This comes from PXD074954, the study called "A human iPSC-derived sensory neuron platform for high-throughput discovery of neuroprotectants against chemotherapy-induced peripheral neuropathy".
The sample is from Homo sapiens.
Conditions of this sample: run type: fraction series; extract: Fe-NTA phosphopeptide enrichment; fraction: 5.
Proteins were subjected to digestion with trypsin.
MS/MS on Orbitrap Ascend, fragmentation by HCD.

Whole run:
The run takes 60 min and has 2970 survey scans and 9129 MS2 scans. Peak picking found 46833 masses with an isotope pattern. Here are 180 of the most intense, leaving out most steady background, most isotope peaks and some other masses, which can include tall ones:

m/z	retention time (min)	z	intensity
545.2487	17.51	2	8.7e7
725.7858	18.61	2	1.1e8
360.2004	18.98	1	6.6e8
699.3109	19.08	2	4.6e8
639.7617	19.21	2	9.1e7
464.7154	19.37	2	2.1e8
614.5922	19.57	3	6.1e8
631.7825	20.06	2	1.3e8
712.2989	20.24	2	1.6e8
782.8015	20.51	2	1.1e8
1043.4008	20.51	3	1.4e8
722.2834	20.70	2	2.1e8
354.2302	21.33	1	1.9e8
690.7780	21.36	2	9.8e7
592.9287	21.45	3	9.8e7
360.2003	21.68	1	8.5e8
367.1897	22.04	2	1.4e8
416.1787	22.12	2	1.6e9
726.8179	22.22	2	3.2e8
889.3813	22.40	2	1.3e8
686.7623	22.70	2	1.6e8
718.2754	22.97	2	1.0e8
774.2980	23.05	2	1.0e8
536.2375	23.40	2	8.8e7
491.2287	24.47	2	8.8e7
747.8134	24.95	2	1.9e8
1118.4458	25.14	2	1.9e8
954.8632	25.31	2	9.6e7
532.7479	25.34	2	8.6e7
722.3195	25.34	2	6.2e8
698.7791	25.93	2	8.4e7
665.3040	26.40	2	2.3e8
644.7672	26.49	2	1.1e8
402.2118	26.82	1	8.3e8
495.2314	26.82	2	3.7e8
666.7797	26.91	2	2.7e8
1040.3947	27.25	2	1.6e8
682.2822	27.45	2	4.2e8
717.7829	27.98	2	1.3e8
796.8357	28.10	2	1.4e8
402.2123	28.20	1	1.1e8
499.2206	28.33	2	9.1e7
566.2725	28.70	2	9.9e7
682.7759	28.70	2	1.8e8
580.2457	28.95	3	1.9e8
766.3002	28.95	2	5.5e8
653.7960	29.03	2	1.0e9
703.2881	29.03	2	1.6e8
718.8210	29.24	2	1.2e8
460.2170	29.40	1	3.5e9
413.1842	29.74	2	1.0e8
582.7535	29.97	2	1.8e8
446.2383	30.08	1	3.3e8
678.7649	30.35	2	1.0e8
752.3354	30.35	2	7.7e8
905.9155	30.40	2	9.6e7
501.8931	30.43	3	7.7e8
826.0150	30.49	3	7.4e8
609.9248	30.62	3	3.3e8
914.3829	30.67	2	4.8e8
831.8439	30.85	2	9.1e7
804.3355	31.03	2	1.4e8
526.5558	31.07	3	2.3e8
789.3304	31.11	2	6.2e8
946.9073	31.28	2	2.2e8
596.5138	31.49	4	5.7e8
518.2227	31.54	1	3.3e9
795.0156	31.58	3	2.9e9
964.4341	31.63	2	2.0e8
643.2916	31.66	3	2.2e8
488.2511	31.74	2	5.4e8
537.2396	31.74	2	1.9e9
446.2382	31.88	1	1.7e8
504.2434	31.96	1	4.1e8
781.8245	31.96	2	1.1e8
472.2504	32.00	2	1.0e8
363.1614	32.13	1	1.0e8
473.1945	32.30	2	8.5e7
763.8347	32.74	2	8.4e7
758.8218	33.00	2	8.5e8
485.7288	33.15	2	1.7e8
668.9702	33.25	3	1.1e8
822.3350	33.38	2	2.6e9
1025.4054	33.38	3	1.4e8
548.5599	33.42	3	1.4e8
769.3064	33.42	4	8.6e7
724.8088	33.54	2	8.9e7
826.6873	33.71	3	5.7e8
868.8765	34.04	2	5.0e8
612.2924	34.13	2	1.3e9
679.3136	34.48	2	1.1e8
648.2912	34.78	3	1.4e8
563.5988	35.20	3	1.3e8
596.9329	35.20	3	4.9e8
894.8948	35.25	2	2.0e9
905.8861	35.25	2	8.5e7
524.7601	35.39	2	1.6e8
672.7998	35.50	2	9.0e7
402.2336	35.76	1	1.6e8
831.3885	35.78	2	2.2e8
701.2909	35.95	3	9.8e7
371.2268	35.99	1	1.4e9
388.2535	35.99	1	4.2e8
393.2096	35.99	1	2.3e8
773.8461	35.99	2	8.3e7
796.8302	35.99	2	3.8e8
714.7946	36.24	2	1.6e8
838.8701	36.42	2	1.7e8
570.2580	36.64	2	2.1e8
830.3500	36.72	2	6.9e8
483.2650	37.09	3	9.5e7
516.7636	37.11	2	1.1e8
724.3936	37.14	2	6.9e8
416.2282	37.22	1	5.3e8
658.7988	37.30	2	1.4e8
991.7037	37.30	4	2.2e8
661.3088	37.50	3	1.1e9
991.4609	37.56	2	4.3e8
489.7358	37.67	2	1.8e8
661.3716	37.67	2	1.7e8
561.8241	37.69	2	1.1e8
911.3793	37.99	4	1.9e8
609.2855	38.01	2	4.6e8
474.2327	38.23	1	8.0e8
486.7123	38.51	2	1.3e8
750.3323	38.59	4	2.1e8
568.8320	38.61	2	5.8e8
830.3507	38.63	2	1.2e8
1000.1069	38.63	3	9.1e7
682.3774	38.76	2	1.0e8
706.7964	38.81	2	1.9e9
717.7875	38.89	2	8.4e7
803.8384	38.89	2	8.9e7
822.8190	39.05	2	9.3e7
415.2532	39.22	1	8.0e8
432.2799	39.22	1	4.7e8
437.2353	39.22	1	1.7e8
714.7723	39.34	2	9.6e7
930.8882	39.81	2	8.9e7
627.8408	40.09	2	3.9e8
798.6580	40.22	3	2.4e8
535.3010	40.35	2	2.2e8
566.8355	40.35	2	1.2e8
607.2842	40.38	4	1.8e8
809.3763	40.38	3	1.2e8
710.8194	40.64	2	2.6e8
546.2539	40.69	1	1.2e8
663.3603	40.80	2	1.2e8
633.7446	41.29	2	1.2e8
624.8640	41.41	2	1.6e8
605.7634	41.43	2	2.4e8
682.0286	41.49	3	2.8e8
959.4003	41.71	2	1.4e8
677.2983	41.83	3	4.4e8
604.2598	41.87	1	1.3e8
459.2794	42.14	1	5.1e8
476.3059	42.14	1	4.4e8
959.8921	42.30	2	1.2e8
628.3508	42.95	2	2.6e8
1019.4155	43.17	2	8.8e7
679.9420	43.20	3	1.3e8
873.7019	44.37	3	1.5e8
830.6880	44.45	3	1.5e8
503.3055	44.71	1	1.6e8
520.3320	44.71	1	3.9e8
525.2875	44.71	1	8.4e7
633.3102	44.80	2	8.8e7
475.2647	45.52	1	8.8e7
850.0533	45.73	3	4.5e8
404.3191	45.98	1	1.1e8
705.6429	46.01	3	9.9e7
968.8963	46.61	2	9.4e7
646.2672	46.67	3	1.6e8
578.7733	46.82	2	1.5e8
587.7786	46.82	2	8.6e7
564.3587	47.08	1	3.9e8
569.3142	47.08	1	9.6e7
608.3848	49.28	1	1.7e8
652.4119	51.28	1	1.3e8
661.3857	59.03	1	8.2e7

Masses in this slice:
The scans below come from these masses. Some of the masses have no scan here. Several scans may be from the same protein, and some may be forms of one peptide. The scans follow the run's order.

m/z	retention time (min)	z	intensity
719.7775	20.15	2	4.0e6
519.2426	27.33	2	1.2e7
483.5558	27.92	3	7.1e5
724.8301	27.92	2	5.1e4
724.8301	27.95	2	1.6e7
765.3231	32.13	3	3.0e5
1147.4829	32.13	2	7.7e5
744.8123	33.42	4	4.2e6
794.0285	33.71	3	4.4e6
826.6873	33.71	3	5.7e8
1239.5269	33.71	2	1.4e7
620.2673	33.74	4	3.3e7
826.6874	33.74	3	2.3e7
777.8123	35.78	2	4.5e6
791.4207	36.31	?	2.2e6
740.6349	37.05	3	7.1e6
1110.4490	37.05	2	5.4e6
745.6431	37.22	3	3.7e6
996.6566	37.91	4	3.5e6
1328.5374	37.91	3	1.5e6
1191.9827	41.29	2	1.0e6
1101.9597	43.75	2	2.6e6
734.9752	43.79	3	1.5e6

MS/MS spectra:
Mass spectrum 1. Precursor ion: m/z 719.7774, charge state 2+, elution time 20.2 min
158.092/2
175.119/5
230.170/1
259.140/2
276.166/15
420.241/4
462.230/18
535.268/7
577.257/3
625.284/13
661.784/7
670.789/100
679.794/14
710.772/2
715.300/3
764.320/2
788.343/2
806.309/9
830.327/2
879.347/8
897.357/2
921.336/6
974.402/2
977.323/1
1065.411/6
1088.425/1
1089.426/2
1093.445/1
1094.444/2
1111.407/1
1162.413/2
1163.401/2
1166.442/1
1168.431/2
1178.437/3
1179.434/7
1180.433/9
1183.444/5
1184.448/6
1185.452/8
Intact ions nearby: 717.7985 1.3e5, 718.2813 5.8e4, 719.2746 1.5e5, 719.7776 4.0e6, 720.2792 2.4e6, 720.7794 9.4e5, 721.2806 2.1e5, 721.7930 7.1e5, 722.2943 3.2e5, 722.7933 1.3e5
Matched peaks: 158.092 y1-NH3; 175.119 y1; 259.140 y2-NH3; 276.166 y2; 420.241 b1; 462.230 y4; 535.268 b2; 577.257 y5; 670.789 parent-H3PO4++; 710.772 parent-H2O++; 764.320 b4-H3PO4; 806.309 y7-H3PO4; 879.347 b5-H3PO4; 921.336 y8-H3PO4; 977.323 b5; 1065.411 b7-H3PO4
Proposed peptide: (+304.21)-DDC(+57.02)S(+79.97)DGETR
Confidence in the match: 0.99
Protein: Isoform 3 of Zinc finger protein 655 (ZNF655, Q8N720-3)

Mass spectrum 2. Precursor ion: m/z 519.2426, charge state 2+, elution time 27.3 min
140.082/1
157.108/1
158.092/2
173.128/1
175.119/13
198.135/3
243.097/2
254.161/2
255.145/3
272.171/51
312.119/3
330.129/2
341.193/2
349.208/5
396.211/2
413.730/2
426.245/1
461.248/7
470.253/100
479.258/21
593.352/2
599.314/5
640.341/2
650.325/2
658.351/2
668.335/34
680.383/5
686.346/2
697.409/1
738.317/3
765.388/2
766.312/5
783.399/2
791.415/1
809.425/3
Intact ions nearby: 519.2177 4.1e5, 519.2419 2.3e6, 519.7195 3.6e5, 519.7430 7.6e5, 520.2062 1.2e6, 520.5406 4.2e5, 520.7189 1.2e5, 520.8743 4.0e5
Matched peaks: 157.108 y1-H2O; 158.092 y1-NH3; 175.119 y1; 243.097 b2; 254.161 y2-H2O; 255.145 y2-NH3; 272.171 y2; 312.119 b3-H2O; 330.129 b3; 341.193 y3-H3PO4; 349.208 y6-H3PO4++; 413.730 y7-H3PO4++; 470.253 parent-H3PO4++; 599.314 b5; 668.335 b6-H3PO4; 697.409 y6-H3PO4; 738.317 a6; 765.388 b7-H3PO4; 766.312 b6
Proposed peptide: (+42.01)-AESLRS(+79.97)PR
Confidence in the match: 0.99
Protein: RPA-interacting protein (RPAIN, Q86UA6)

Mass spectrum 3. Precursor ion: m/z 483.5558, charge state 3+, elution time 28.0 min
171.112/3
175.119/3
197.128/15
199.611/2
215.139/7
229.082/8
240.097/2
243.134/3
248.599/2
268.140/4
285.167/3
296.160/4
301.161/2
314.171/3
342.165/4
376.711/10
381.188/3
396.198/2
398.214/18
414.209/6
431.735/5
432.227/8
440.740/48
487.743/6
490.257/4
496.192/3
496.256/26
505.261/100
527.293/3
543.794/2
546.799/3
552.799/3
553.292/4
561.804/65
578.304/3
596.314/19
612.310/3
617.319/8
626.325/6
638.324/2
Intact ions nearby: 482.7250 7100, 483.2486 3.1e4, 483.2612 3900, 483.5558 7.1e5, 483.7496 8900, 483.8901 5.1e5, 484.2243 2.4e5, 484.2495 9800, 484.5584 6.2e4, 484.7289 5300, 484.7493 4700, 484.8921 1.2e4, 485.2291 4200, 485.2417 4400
Matched peaks: 175.119 y1; 199.611 y4-H3PO4++; 215.139 int. EI-CO; 229.082 b2; 243.134 int. EI; 248.599 y4++; 285.167 int. QR; 296.160 int. PTP; 301.161 y3-H3PO4; 314.171 a3; 342.165 b3; 376.711 y7-H3PO4++; 396.198 int. EQR-H2O; 398.214 y4-H3PO4; 414.209 int. EQR; 440.740 y8-H3PO4++; 496.192 y4; 505.261 y9-H3PO4++; 527.293 int. IEQR; 561.804 y10-H3PO4++; 596.314 y6-H3PO4; 626.325 y11-H3PO4++
Proposed peptide: (+42.01)-GEIEQRPTPGS(+79.97)R
Confidence in the match: 0.99
Protein: FERM, ARHGEF and pleckstrin domain-containing protein 1 (FARP1, Q9Y4F1)

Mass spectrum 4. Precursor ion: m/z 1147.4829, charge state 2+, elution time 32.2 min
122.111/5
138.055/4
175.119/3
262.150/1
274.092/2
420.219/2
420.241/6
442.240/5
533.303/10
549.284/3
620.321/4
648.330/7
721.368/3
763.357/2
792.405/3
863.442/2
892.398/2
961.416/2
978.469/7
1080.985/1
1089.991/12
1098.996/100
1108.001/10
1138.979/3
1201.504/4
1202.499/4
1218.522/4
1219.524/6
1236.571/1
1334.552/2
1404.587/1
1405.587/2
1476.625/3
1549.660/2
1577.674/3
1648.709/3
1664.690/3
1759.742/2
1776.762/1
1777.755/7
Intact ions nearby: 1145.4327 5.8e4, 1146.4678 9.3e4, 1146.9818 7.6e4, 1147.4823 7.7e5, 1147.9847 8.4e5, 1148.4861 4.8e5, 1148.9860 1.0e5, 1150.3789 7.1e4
Matched peaks: 175.119 y1; 262.150 y2; 420.219 y4; 420.241 b1; 533.303 y5; 549.284 b2; 620.321 b3; 648.330 y6; 721.368 b4; 763.357 y7; 792.405 b5; 863.442 b6; 892.398 y8; 961.416 y9-H3PO4; 978.469 b7; 1138.979 parent-NH3++; 1404.587 y13-H3PO4; 1405.587 y13-H3PO4 13C; 1776.762 b14-H3PO4
Proposed peptide: (+304.21)-DEATAADQES(+79.97)EDDLSASR
Confidence in the match: 0.99
Protein: FERM, ARHGEF and pleckstrin domain-containing protein 1 (FARP1, Q9Y4F1)

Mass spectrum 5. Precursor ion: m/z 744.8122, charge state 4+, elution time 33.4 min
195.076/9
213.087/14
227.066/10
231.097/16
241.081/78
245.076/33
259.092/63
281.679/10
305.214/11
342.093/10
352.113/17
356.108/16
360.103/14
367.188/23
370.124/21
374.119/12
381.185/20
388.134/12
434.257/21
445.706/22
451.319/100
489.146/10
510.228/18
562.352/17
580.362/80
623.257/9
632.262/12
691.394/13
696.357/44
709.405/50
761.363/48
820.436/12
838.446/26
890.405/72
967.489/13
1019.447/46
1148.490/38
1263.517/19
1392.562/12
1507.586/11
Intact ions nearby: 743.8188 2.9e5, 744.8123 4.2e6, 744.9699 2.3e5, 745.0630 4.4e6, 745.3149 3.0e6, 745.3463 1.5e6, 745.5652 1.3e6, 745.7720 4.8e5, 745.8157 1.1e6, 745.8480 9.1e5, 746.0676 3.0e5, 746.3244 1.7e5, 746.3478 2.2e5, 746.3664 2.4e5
Matched peaks: 227.066 int. ED-H2O; 231.097 int. EE-CO; 241.081 int. EE-H2O; 245.076 int. ED; 259.092 int. EE; 281.679 y2-H2O++; 305.214 tag ion; 342.093 int. DED-H2O; 356.108 int. EED-H2O; 360.103 int. DED; 370.124 int. EEE-H2O; 374.119 int. EED; 388.134 int. EEE; 434.257 b1; 451.319 y1; 489.146 int. EDED; 562.352 y2-H2O; 580.362 y2; 691.394 y3-H2O; 709.405 y3; 761.363 b4; 820.436 y4-H2O; 838.446 y4; 890.405 b5; 967.489 y5; 1019.447 b6; 1148.490 b7; 1263.517 b8; 1392.562 b9; 1507.586 b10
Proposed peptide: (+304.21)-EES(-18.01)EEEEDEDDEEEEEEEK(+304.21)
Confidence in the match: 0.75
Next best: (+304.21)-EESE(-18.01)EEEDEDDEEEEEEEK(+304.21), 0.05; (+304.21)-EE(-18.01)SEEEEDEDDEEEEEEEK(+304.21), 0.05
Localization is not certain.
Protein: Protein DEK (DEK, P35659)

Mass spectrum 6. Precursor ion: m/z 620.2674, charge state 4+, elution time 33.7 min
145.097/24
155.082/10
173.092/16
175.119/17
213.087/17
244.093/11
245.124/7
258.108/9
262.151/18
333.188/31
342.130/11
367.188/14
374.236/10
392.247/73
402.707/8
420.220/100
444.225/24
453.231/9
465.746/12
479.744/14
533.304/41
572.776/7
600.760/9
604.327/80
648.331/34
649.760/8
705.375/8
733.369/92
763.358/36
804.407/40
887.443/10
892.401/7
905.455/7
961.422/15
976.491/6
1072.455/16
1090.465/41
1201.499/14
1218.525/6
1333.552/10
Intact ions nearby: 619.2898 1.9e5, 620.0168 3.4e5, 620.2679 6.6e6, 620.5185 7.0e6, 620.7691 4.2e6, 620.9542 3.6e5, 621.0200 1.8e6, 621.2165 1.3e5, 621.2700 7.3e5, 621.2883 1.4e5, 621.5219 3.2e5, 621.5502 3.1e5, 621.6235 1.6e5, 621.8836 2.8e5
Compared with scan 4, this peptide measures about 184.09 Da heavier. The peaks in common include that scan's y1, y2, y4, y5, y6, y7 and y8. Moved by the same mass: that scan's b1 to 604.327 (b3 here), b2 to 733.369 (b4 here), b3 to 804.407 (b5 here), b4 to 905.455 (b6 here), b5 to 976.491 (b7 here).
Matched peaks: 145.097 int. AT-CO; 155.082 int. AT-H2O; 173.092 int. AT; 175.119 y1; 213.087 int. PD; 244.093 int. DQ; 245.124 y2-NH3; 258.108 int. QE; 262.151 y2; 333.188 y3; 342.130 int. PDE; 392.247 b1; 420.220 y4; 533.304 y5; 604.327 b3; 648.331 y6; 705.375 a4; 733.369 b4; 763.358 y7; 804.407 b5; 887.443 b6-H2O; 892.401 y8; 905.455 b6; 961.422 y9-H3PO4; 976.491 b7; 1090.465 y10-H3PO4; 1218.525 y11-H3PO4; 1333.552 y12-H3PO4
Proposed peptide: (+304.21)-SPDEATAADQES(+79.97)EDDLSASR
Confidence in the match: 0.99
Protein: FERM, ARHGEF and pleckstrin domain-containing protein 1 (FARP1, Q9Y4F1)

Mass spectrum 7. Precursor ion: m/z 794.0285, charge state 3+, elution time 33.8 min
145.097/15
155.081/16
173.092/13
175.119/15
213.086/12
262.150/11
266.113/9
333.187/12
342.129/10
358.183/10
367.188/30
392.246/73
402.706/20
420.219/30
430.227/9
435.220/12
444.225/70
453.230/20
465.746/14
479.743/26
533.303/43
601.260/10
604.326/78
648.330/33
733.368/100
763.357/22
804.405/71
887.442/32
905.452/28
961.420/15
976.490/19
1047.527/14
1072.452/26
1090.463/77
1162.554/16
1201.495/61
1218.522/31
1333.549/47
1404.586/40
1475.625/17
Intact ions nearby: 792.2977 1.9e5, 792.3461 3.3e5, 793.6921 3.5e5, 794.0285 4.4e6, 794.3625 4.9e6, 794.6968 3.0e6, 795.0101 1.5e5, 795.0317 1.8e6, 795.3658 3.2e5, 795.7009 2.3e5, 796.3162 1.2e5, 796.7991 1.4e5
Relative to scan 6, this peptide measures about 97.98 Da lighter. The peaks in common include that scan's b7, y1, y2, y3, y4, y5, y6 and y7.
Matched peaks: 145.097 int. AT-CO; 155.081 int. AT-H2O; 173.092 int. AT; 175.119 y1; 213.086 int. PD; 262.150 y2; 333.187 y3; 342.129 int. PDE; 392.246 b1; 420.219 y4; 533.303 y5; 604.326 b3; 648.330 y6; 733.368 b4; 763.357 y7; 804.405 b5; 887.442 b6-H2O; 905.452 b6; 961.420 y9; 976.490 b7; 1047.527 b8; 1072.452 y10-H2O; 1090.463 y10; 1162.554 b9; 1201.495 y11-NH3; 1218.522 y11; 1333.549 y12; 1404.586 y13; 1475.625 y14
Proposed peptide: (+304.21)-SPDEATAADQES(-18.01)EDDLSASR
Confidence in the match: 0.80
Next best: (+304.21)-SPDEATAADQESE(-18.01)DDLSASR, 0.05
Localization is not certain.
Protein: FERM, ARHGEF and pleckstrin domain-containing protein 1 (FARP1, Q9Y4F1)

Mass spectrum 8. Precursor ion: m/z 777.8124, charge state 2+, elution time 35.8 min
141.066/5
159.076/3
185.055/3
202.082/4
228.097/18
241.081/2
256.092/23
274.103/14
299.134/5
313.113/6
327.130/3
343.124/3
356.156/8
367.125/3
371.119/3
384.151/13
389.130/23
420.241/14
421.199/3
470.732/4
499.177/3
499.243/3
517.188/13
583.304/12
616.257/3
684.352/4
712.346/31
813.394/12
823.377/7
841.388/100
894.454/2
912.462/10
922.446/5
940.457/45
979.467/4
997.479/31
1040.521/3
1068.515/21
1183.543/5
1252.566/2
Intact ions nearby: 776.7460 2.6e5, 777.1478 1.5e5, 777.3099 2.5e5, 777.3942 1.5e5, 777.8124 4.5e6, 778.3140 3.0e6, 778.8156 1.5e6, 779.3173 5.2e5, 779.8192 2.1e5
Matched peaks: 274.103 y3-H3PO4; 389.130 y4-H3PO4; 420.241 b1; 517.188 y6-H3PO4; 583.304 b2; 616.257 y7-H3PO4; 684.352 a3; 712.346 b3; 813.394 a4; 823.377 b4-H2O; 841.388 b4; 912.462 a5; 922.446 b5-H2O; 940.457 b5; 979.467 b6-H2O; 997.479 b6; 1040.521 a7; 1068.515 b7; 1183.543 b8; 1252.566 b9-H3PO4
Proposed peptide: (+304.21)-DYEEVGADS(+79.97)AD
Confidence in the match: 0.99
Protein: Tubulin alpha-1C chain (TUBA1C, Q9BQE3)

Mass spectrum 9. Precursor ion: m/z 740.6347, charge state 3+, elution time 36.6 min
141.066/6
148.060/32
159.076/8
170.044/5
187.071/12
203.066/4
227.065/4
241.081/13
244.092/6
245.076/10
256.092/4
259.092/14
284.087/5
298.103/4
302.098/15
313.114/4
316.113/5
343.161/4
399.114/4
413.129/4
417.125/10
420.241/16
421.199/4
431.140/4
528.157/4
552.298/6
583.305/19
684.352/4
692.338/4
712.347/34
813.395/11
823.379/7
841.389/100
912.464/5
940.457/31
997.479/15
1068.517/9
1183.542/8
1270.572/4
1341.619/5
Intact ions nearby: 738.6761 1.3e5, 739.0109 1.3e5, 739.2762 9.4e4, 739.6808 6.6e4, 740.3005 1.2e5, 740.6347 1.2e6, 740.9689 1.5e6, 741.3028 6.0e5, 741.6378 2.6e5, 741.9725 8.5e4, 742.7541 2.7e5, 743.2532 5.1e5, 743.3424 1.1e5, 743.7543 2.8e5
Compared with scan 8, this peptide measures about 665.27 Da heavier. Recurring here: scan 8's b1, b2, b3, b4, b5, b6, b7 and b8.
Matched peaks: 141.066 int. SA-H2O; 148.060 y1; 159.076 int. SA; 187.071 int. AD; 203.066 int. DS; 227.065 int. ED-H2O; 244.092 int. GAD; 245.076 int. ED; 259.092 y2-H2O; 284.087 int. DGE-H2O; 302.098 int. DGE; 316.113 y3-H2O; 343.161 int. VGAD; 417.125 int. DGED; 420.241 b1; 431.140 int. GEDE; 583.305 b2; 684.352 a3; 712.347 b3; 813.395 a4; 823.379 b4-H2O; 841.389 b4; 912.464 a5; 940.457 b5; 997.479 b6; 1068.517 b7; 1183.542 b8; 1270.572 b9; 1341.619 b10
Proposed peptide: (+304.21)-DYEEVGADSADGEDEGEE
Confidence in the match: 0.99
Protein: Tubulin alpha-1C chain (TUBA1C, Q9BQE3)

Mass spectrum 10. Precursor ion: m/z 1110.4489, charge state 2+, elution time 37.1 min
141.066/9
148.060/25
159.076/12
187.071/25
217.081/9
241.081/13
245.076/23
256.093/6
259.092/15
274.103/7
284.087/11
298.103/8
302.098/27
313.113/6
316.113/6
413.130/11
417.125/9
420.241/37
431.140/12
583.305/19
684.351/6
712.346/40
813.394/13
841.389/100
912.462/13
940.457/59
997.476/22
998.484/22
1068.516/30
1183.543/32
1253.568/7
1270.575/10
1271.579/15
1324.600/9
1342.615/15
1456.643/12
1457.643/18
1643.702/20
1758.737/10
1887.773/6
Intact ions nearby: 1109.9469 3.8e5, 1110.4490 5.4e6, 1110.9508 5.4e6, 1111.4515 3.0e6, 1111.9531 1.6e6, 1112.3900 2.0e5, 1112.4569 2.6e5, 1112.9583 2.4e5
The same neutral mass as scan 9, in a different charge state and at about the same time. Recurring here: scan 9's b3, b4, b5, b6, b7, b8, b9 and y1.
Matched peaks: 141.066 int. SA-H2O; 148.060 y1; 159.076 int. SA; 187.071 int. AD; 217.081 int. ED-CO; 245.076 int. ED; 256.093 int. ADS-H2O; 259.092 y2-H2O; 274.103 int. ADS; 284.087 int. DGE-H2O; 302.098 int. DGE; 316.113 y3-H2O; 417.125 int. DGED; 420.241 b1; 431.140 int. GEDE; 583.305 b2; 684.351 a3; 712.346 b3; 813.394 a4; 841.389 b4; 912.462 a5; 940.457 b5; 997.476 b6; 998.484 b6 13C; 1068.516 b7; 1183.543 b8; 1270.575 b9; 1271.579 b9 13C; 1456.643 b11; 1457.643 b11 13C
Proposed peptide: (+304.21)-DYEEVGADSADGEDEGEE
Confidence in the match: 0.99
Protein: Tubulin alpha-1C chain (TUBA1C, Q9BQE3)

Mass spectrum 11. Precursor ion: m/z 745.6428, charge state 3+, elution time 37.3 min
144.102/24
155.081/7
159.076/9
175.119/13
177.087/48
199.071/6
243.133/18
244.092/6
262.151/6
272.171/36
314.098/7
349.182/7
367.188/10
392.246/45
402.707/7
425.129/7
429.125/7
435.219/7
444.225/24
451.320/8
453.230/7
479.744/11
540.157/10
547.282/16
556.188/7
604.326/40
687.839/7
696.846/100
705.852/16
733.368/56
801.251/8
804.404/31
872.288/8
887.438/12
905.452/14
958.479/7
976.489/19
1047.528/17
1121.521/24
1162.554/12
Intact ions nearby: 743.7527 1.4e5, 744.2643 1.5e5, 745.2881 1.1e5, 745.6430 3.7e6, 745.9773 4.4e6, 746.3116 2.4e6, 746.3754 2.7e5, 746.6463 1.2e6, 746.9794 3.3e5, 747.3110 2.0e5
Relative to scan 6, this peptide measures about 243.13 Da lighter. Shared peaks include that scan's b1, b3, b4, b5, b6 and b7. Shifted by that mass: that scan's y4 to 177.087 (y2 here).
Matched peaks: 159.076 y2-H2O; 177.087 y2; 244.092 int. DQ; 392.246 b1; 604.326 b3; 733.368 b4; 804.404 b5; 887.438 b6-H2O; 905.452 b6; 958.479 b7-H2O; 976.489 b7; 1047.528 b8; 1162.554 b9
Proposed peptide: (+304.21)-SPDEATAADQES(+79.97)EDDLSA
Confidence in the match: 0.98
Protein: FERM, ARHGEF and pleckstrin domain-containing protein 1 (FARP1, Q9Y4F1)

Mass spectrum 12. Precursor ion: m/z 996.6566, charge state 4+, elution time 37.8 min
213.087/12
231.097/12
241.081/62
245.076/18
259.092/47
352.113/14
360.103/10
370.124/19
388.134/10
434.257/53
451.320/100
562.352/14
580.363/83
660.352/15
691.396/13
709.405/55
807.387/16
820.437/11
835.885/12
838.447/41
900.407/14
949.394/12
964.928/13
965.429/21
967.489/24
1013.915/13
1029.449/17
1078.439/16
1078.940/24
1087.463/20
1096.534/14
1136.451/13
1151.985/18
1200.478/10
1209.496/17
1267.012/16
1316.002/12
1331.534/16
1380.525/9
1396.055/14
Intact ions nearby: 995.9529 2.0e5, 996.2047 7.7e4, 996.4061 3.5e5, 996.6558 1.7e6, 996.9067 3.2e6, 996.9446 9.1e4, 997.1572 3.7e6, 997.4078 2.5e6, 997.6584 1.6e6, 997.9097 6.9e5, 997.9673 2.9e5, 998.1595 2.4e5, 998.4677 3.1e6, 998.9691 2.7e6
Matched peaks: 231.097 int. EE-CO; 241.081 int. EE-H2O; 245.076 int. ED; 259.092 int. EE; 360.103 int. DED; 370.124 int. EEE-H2O; 388.134 int. EEE; 434.257 b1; 451.320 y1; 562.352 y2-H2O; 580.363 y2; 660.352 b3; 691.396 y3-H2O; 709.405 y3; 807.387 b4; 820.437 y4-H2O; 835.885 b12-H3PO4++; 838.447 y4; 900.407 b13-H3PO4++; 949.394 b13++; 964.928 b14-H3PO4++; 965.429 b14-H3PO4++ 13C; 967.489 y5; 1013.915 b14++; 1029.449 b15-H3PO4++; 1078.439 b15++; 1078.940 b15++ 13C; 1096.534 y6; 1200.478 b17++
Proposed peptide: (+304.21)-EPEM(+15.99)PGPREES(+79.97)EEEEDEDDEEEEEEEK(+304.21)
Confidence in the match: 0.99
Protein: Protein DEK (DEK, P35659)

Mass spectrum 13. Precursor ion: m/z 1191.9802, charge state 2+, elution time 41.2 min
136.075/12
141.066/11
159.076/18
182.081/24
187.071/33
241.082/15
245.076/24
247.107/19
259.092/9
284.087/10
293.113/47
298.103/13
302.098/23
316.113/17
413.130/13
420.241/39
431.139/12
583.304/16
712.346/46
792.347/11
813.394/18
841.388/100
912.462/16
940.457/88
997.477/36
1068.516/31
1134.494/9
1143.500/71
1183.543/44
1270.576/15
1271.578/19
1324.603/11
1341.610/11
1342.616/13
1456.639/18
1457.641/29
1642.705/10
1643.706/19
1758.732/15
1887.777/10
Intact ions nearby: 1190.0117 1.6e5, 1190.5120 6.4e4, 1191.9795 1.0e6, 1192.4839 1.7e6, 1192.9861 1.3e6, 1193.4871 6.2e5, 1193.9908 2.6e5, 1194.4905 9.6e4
Compared with scan 10, the neutral mass is about 163.06 Da heavier. Recurring here: scan 10's b3, b4, b5, b6, b7, b8, b9 and b11.
Matched peaks: 136.075 Imm-Y; 141.066 int. SA-H2O; 159.076 int. SA; 182.081 y1; 187.071 int. AD; 241.082 int. EE-H2O; 245.076 int. ED; 259.092 int. EE; 284.087 int. DGE-H2O; 293.113 y2-H2O; 298.103 int. EGE-H2O; 302.098 int. DGE; 316.113 int. EGE; 420.241 b1; 431.139 int. GEDE; 583.304 b2; 712.346 b3; 813.394 a4; 841.388 b4; 912.462 a5; 940.457 b5; 997.477 b6; 1068.516 b7; 1183.543 b8; 1270.576 b9; 1271.578 b9 13C; 1341.610 b10; 1342.616 b10 13C; 1456.639 b11; 1457.641 b11 13C; 1642.705 b13
Proposed peptide: (+304.21)-DYEEVGADSADGEDEGEEY
Confidence in the match: 0.99
Protein: Tubulin alpha-1C chain (TUBA1C, Q9BQE3)

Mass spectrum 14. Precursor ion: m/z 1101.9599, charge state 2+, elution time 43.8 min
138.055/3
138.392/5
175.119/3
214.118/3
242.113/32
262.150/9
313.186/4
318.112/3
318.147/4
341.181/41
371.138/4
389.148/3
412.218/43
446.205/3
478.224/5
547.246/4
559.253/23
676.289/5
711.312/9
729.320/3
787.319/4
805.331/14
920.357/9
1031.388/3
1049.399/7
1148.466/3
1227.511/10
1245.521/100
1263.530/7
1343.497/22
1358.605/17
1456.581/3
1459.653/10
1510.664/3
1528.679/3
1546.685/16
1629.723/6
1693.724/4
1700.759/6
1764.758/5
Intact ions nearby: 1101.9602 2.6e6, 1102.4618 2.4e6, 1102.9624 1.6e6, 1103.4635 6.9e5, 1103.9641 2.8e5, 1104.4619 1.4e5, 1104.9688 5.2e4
Matched peaks: 175.119 y1; 214.118 a2; 242.113 b2; 262.150 y2; 313.186 a3; 318.147 int. VAM(+15.99); 341.181 b3; 412.218 b4; 446.205 int. QVAM(+15.99); 478.224 y4; 547.246 y5-H3PO4; 559.253 b5; 676.289 y6-H3PO4; 729.320 b7-H2O; 805.331 y7-H3PO4; 920.357 y8-H3PO4; 1049.399 y9-H3PO4; 1148.466 y10-H3PO4; 1245.521 y11-H3PO4; 1343.497 y11; 1358.605 y12-H3PO4; 1456.581 y12; 1459.653 y13-H3PO4; 1546.685 y14-H3PO4; 1693.724 y15-H3PO4; 1764.758 y16-H3PO4
Proposed peptide: (+42.01)-AQVAM(+15.99)STLPVEDEES(+79.97)SESR
Confidence in the match: 0.95
Protein: General transcription factor II-I (GTF2I, P78347)

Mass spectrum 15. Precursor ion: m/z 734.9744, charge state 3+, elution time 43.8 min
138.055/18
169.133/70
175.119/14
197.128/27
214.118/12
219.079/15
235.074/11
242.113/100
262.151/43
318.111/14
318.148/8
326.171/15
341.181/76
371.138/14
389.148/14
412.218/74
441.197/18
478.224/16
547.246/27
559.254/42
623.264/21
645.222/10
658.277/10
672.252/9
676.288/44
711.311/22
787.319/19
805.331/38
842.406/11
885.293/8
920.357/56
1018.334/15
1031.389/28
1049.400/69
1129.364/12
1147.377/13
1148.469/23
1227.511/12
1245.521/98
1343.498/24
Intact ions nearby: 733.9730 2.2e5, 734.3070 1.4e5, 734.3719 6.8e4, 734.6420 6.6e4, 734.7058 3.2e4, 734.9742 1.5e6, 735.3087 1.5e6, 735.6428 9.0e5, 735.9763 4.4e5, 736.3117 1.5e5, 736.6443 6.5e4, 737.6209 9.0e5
The same neutral mass as scan 14, at another charge and at about the same time. Recurring here: that scan's b2, b3, b4, b5, y1, y2, y4 and y11.
Matched peaks: 169.133 int. PV-CO; 175.119 y1; 197.128 int. PV; 214.118 a2; 219.079 int. AM(+15.99); 235.074 int. M(+15.99)S; 242.113 b2; 262.151 y2; 318.148 int. VAM(+15.99); 326.171 int. PVE; 341.181 b3; 412.218 b4; 441.197 int. PVED; 478.224 y4; 547.246 y5-H3PO4; 559.254 b5; 623.264 y11-H3PO4++; 645.222 y5; 672.252 y11++; 676.288 y6-H3PO4; 805.331 y7-H3PO4; 842.406 b8-H2O; 885.293 y7-H2O; 920.357 y8-H3PO4; 1018.334 y8; 1049.400 y9-H3PO4; 1129.364 y9-H2O; 1147.377 y9; 1148.469 y10-H3PO4; 1245.521 y11-H3PO4; 1343.498 y11
Proposed peptide: (+42.01)-AQVAM(+15.99)STLPVEDEES(+79.97)SESR
Confidence in the match: 0.95
Protein: General transcription factor II-I (GTF2I, P78347)

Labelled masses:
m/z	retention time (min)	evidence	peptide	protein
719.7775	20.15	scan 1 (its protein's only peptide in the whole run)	(+304.21)-DDC(+57.02)S(+79.97)DGETR	ZNF655 (rests on one peptide)
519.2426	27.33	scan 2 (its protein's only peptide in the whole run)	(+42.01)-AESLRS(+79.97)PR	RPAIN (rests on one peptide)
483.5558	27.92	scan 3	(+42.01)-GEIEQRPTPGS(+79.97)R	FARP1
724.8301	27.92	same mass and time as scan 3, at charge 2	(+42.01)-GEIEQRPTPGS(+79.97)R	FARP1
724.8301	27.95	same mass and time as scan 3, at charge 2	(+42.01)-GEIEQRPTPGS(+79.97)R	FARP1
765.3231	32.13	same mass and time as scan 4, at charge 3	(+304.21)-DEATAADQES(+79.97)EDDLSASR	FARP1
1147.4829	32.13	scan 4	(+304.21)-DEATAADQES(+79.97)EDDLSASR	FARP1
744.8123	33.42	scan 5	(+304.21)-EES(-18.01)EEEEDEDDEEEEEEEK(+304.21) (site uncertain)	DEK
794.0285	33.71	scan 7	(+304.21)-SPDEATAADQES(-18.01)EDDLSASR (site uncertain)	FARP1
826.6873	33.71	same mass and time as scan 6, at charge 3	(+304.21)-SPDEATAADQES(+79.97)EDDLSASR	FARP1
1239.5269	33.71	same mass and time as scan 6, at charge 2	(+304.21)-SPDEATAADQES(+79.97)EDDLSASR	FARP1
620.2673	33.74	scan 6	(+304.21)-SPDEATAADQES(+79.97)EDDLSASR	FARP1
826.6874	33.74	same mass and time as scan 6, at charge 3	(+304.21)-SPDEATAADQES(+79.97)EDDLSASR	FARP1
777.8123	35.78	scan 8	(+304.21)-DYEEVGADS(+79.97)AD	TUBA1C
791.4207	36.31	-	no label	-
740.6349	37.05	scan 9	(+304.21)-DYEEVGADSADGEDEGEE	TUBA1C
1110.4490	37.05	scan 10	(+304.21)-DYEEVGADSADGEDEGEE	TUBA1C
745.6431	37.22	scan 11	(+304.21)-SPDEATAADQES(+79.97)EDDLSA	FARP1
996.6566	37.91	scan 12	(+304.21)-EPEM(+15.99)PGPREES(+79.97)EEEEDEDDEEEEEEEK(+304.21)	DEK
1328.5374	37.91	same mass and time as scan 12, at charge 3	(+304.21)-EPEM(+15.99)PGPREES(+79.97)EEEEDEDDEEEEEEEK(+304.21)	DEK
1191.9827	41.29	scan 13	(+304.21)-DYEEVGADSADGEDEGEEY	TUBA1C
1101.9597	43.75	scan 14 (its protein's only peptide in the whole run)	(+42.01)-AQVAM(+15.99)STLPVEDEES(+79.97)SESR	GTF2I (rests on one peptide)
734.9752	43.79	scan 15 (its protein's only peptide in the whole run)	(+42.01)-AQVAM(+15.99)STLPVEDEES(+79.97)SESR	GTF2I (rests on one peptide)

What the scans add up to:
- Scans 3, 4, 6, 7 and 11: 4 peptides of FERM, ARHGEF and pleckstrin domain-containing protein 1 (FARP1, Q9Y4F1). These scans cover residues 2-13 and 878-897 of its 1045 residues.
- Scans 5 and 12: 2 peptides of Protein DEK (DEK, P35659). These scans cover residues 22-48 of its 375 residues.
- Scans 8, 9, 10 and 13: 3 peptides of Tubulin alpha-1C chain (TUBA1C, Q9BQE3). These scans cover residues 431-449 of its 449 residues.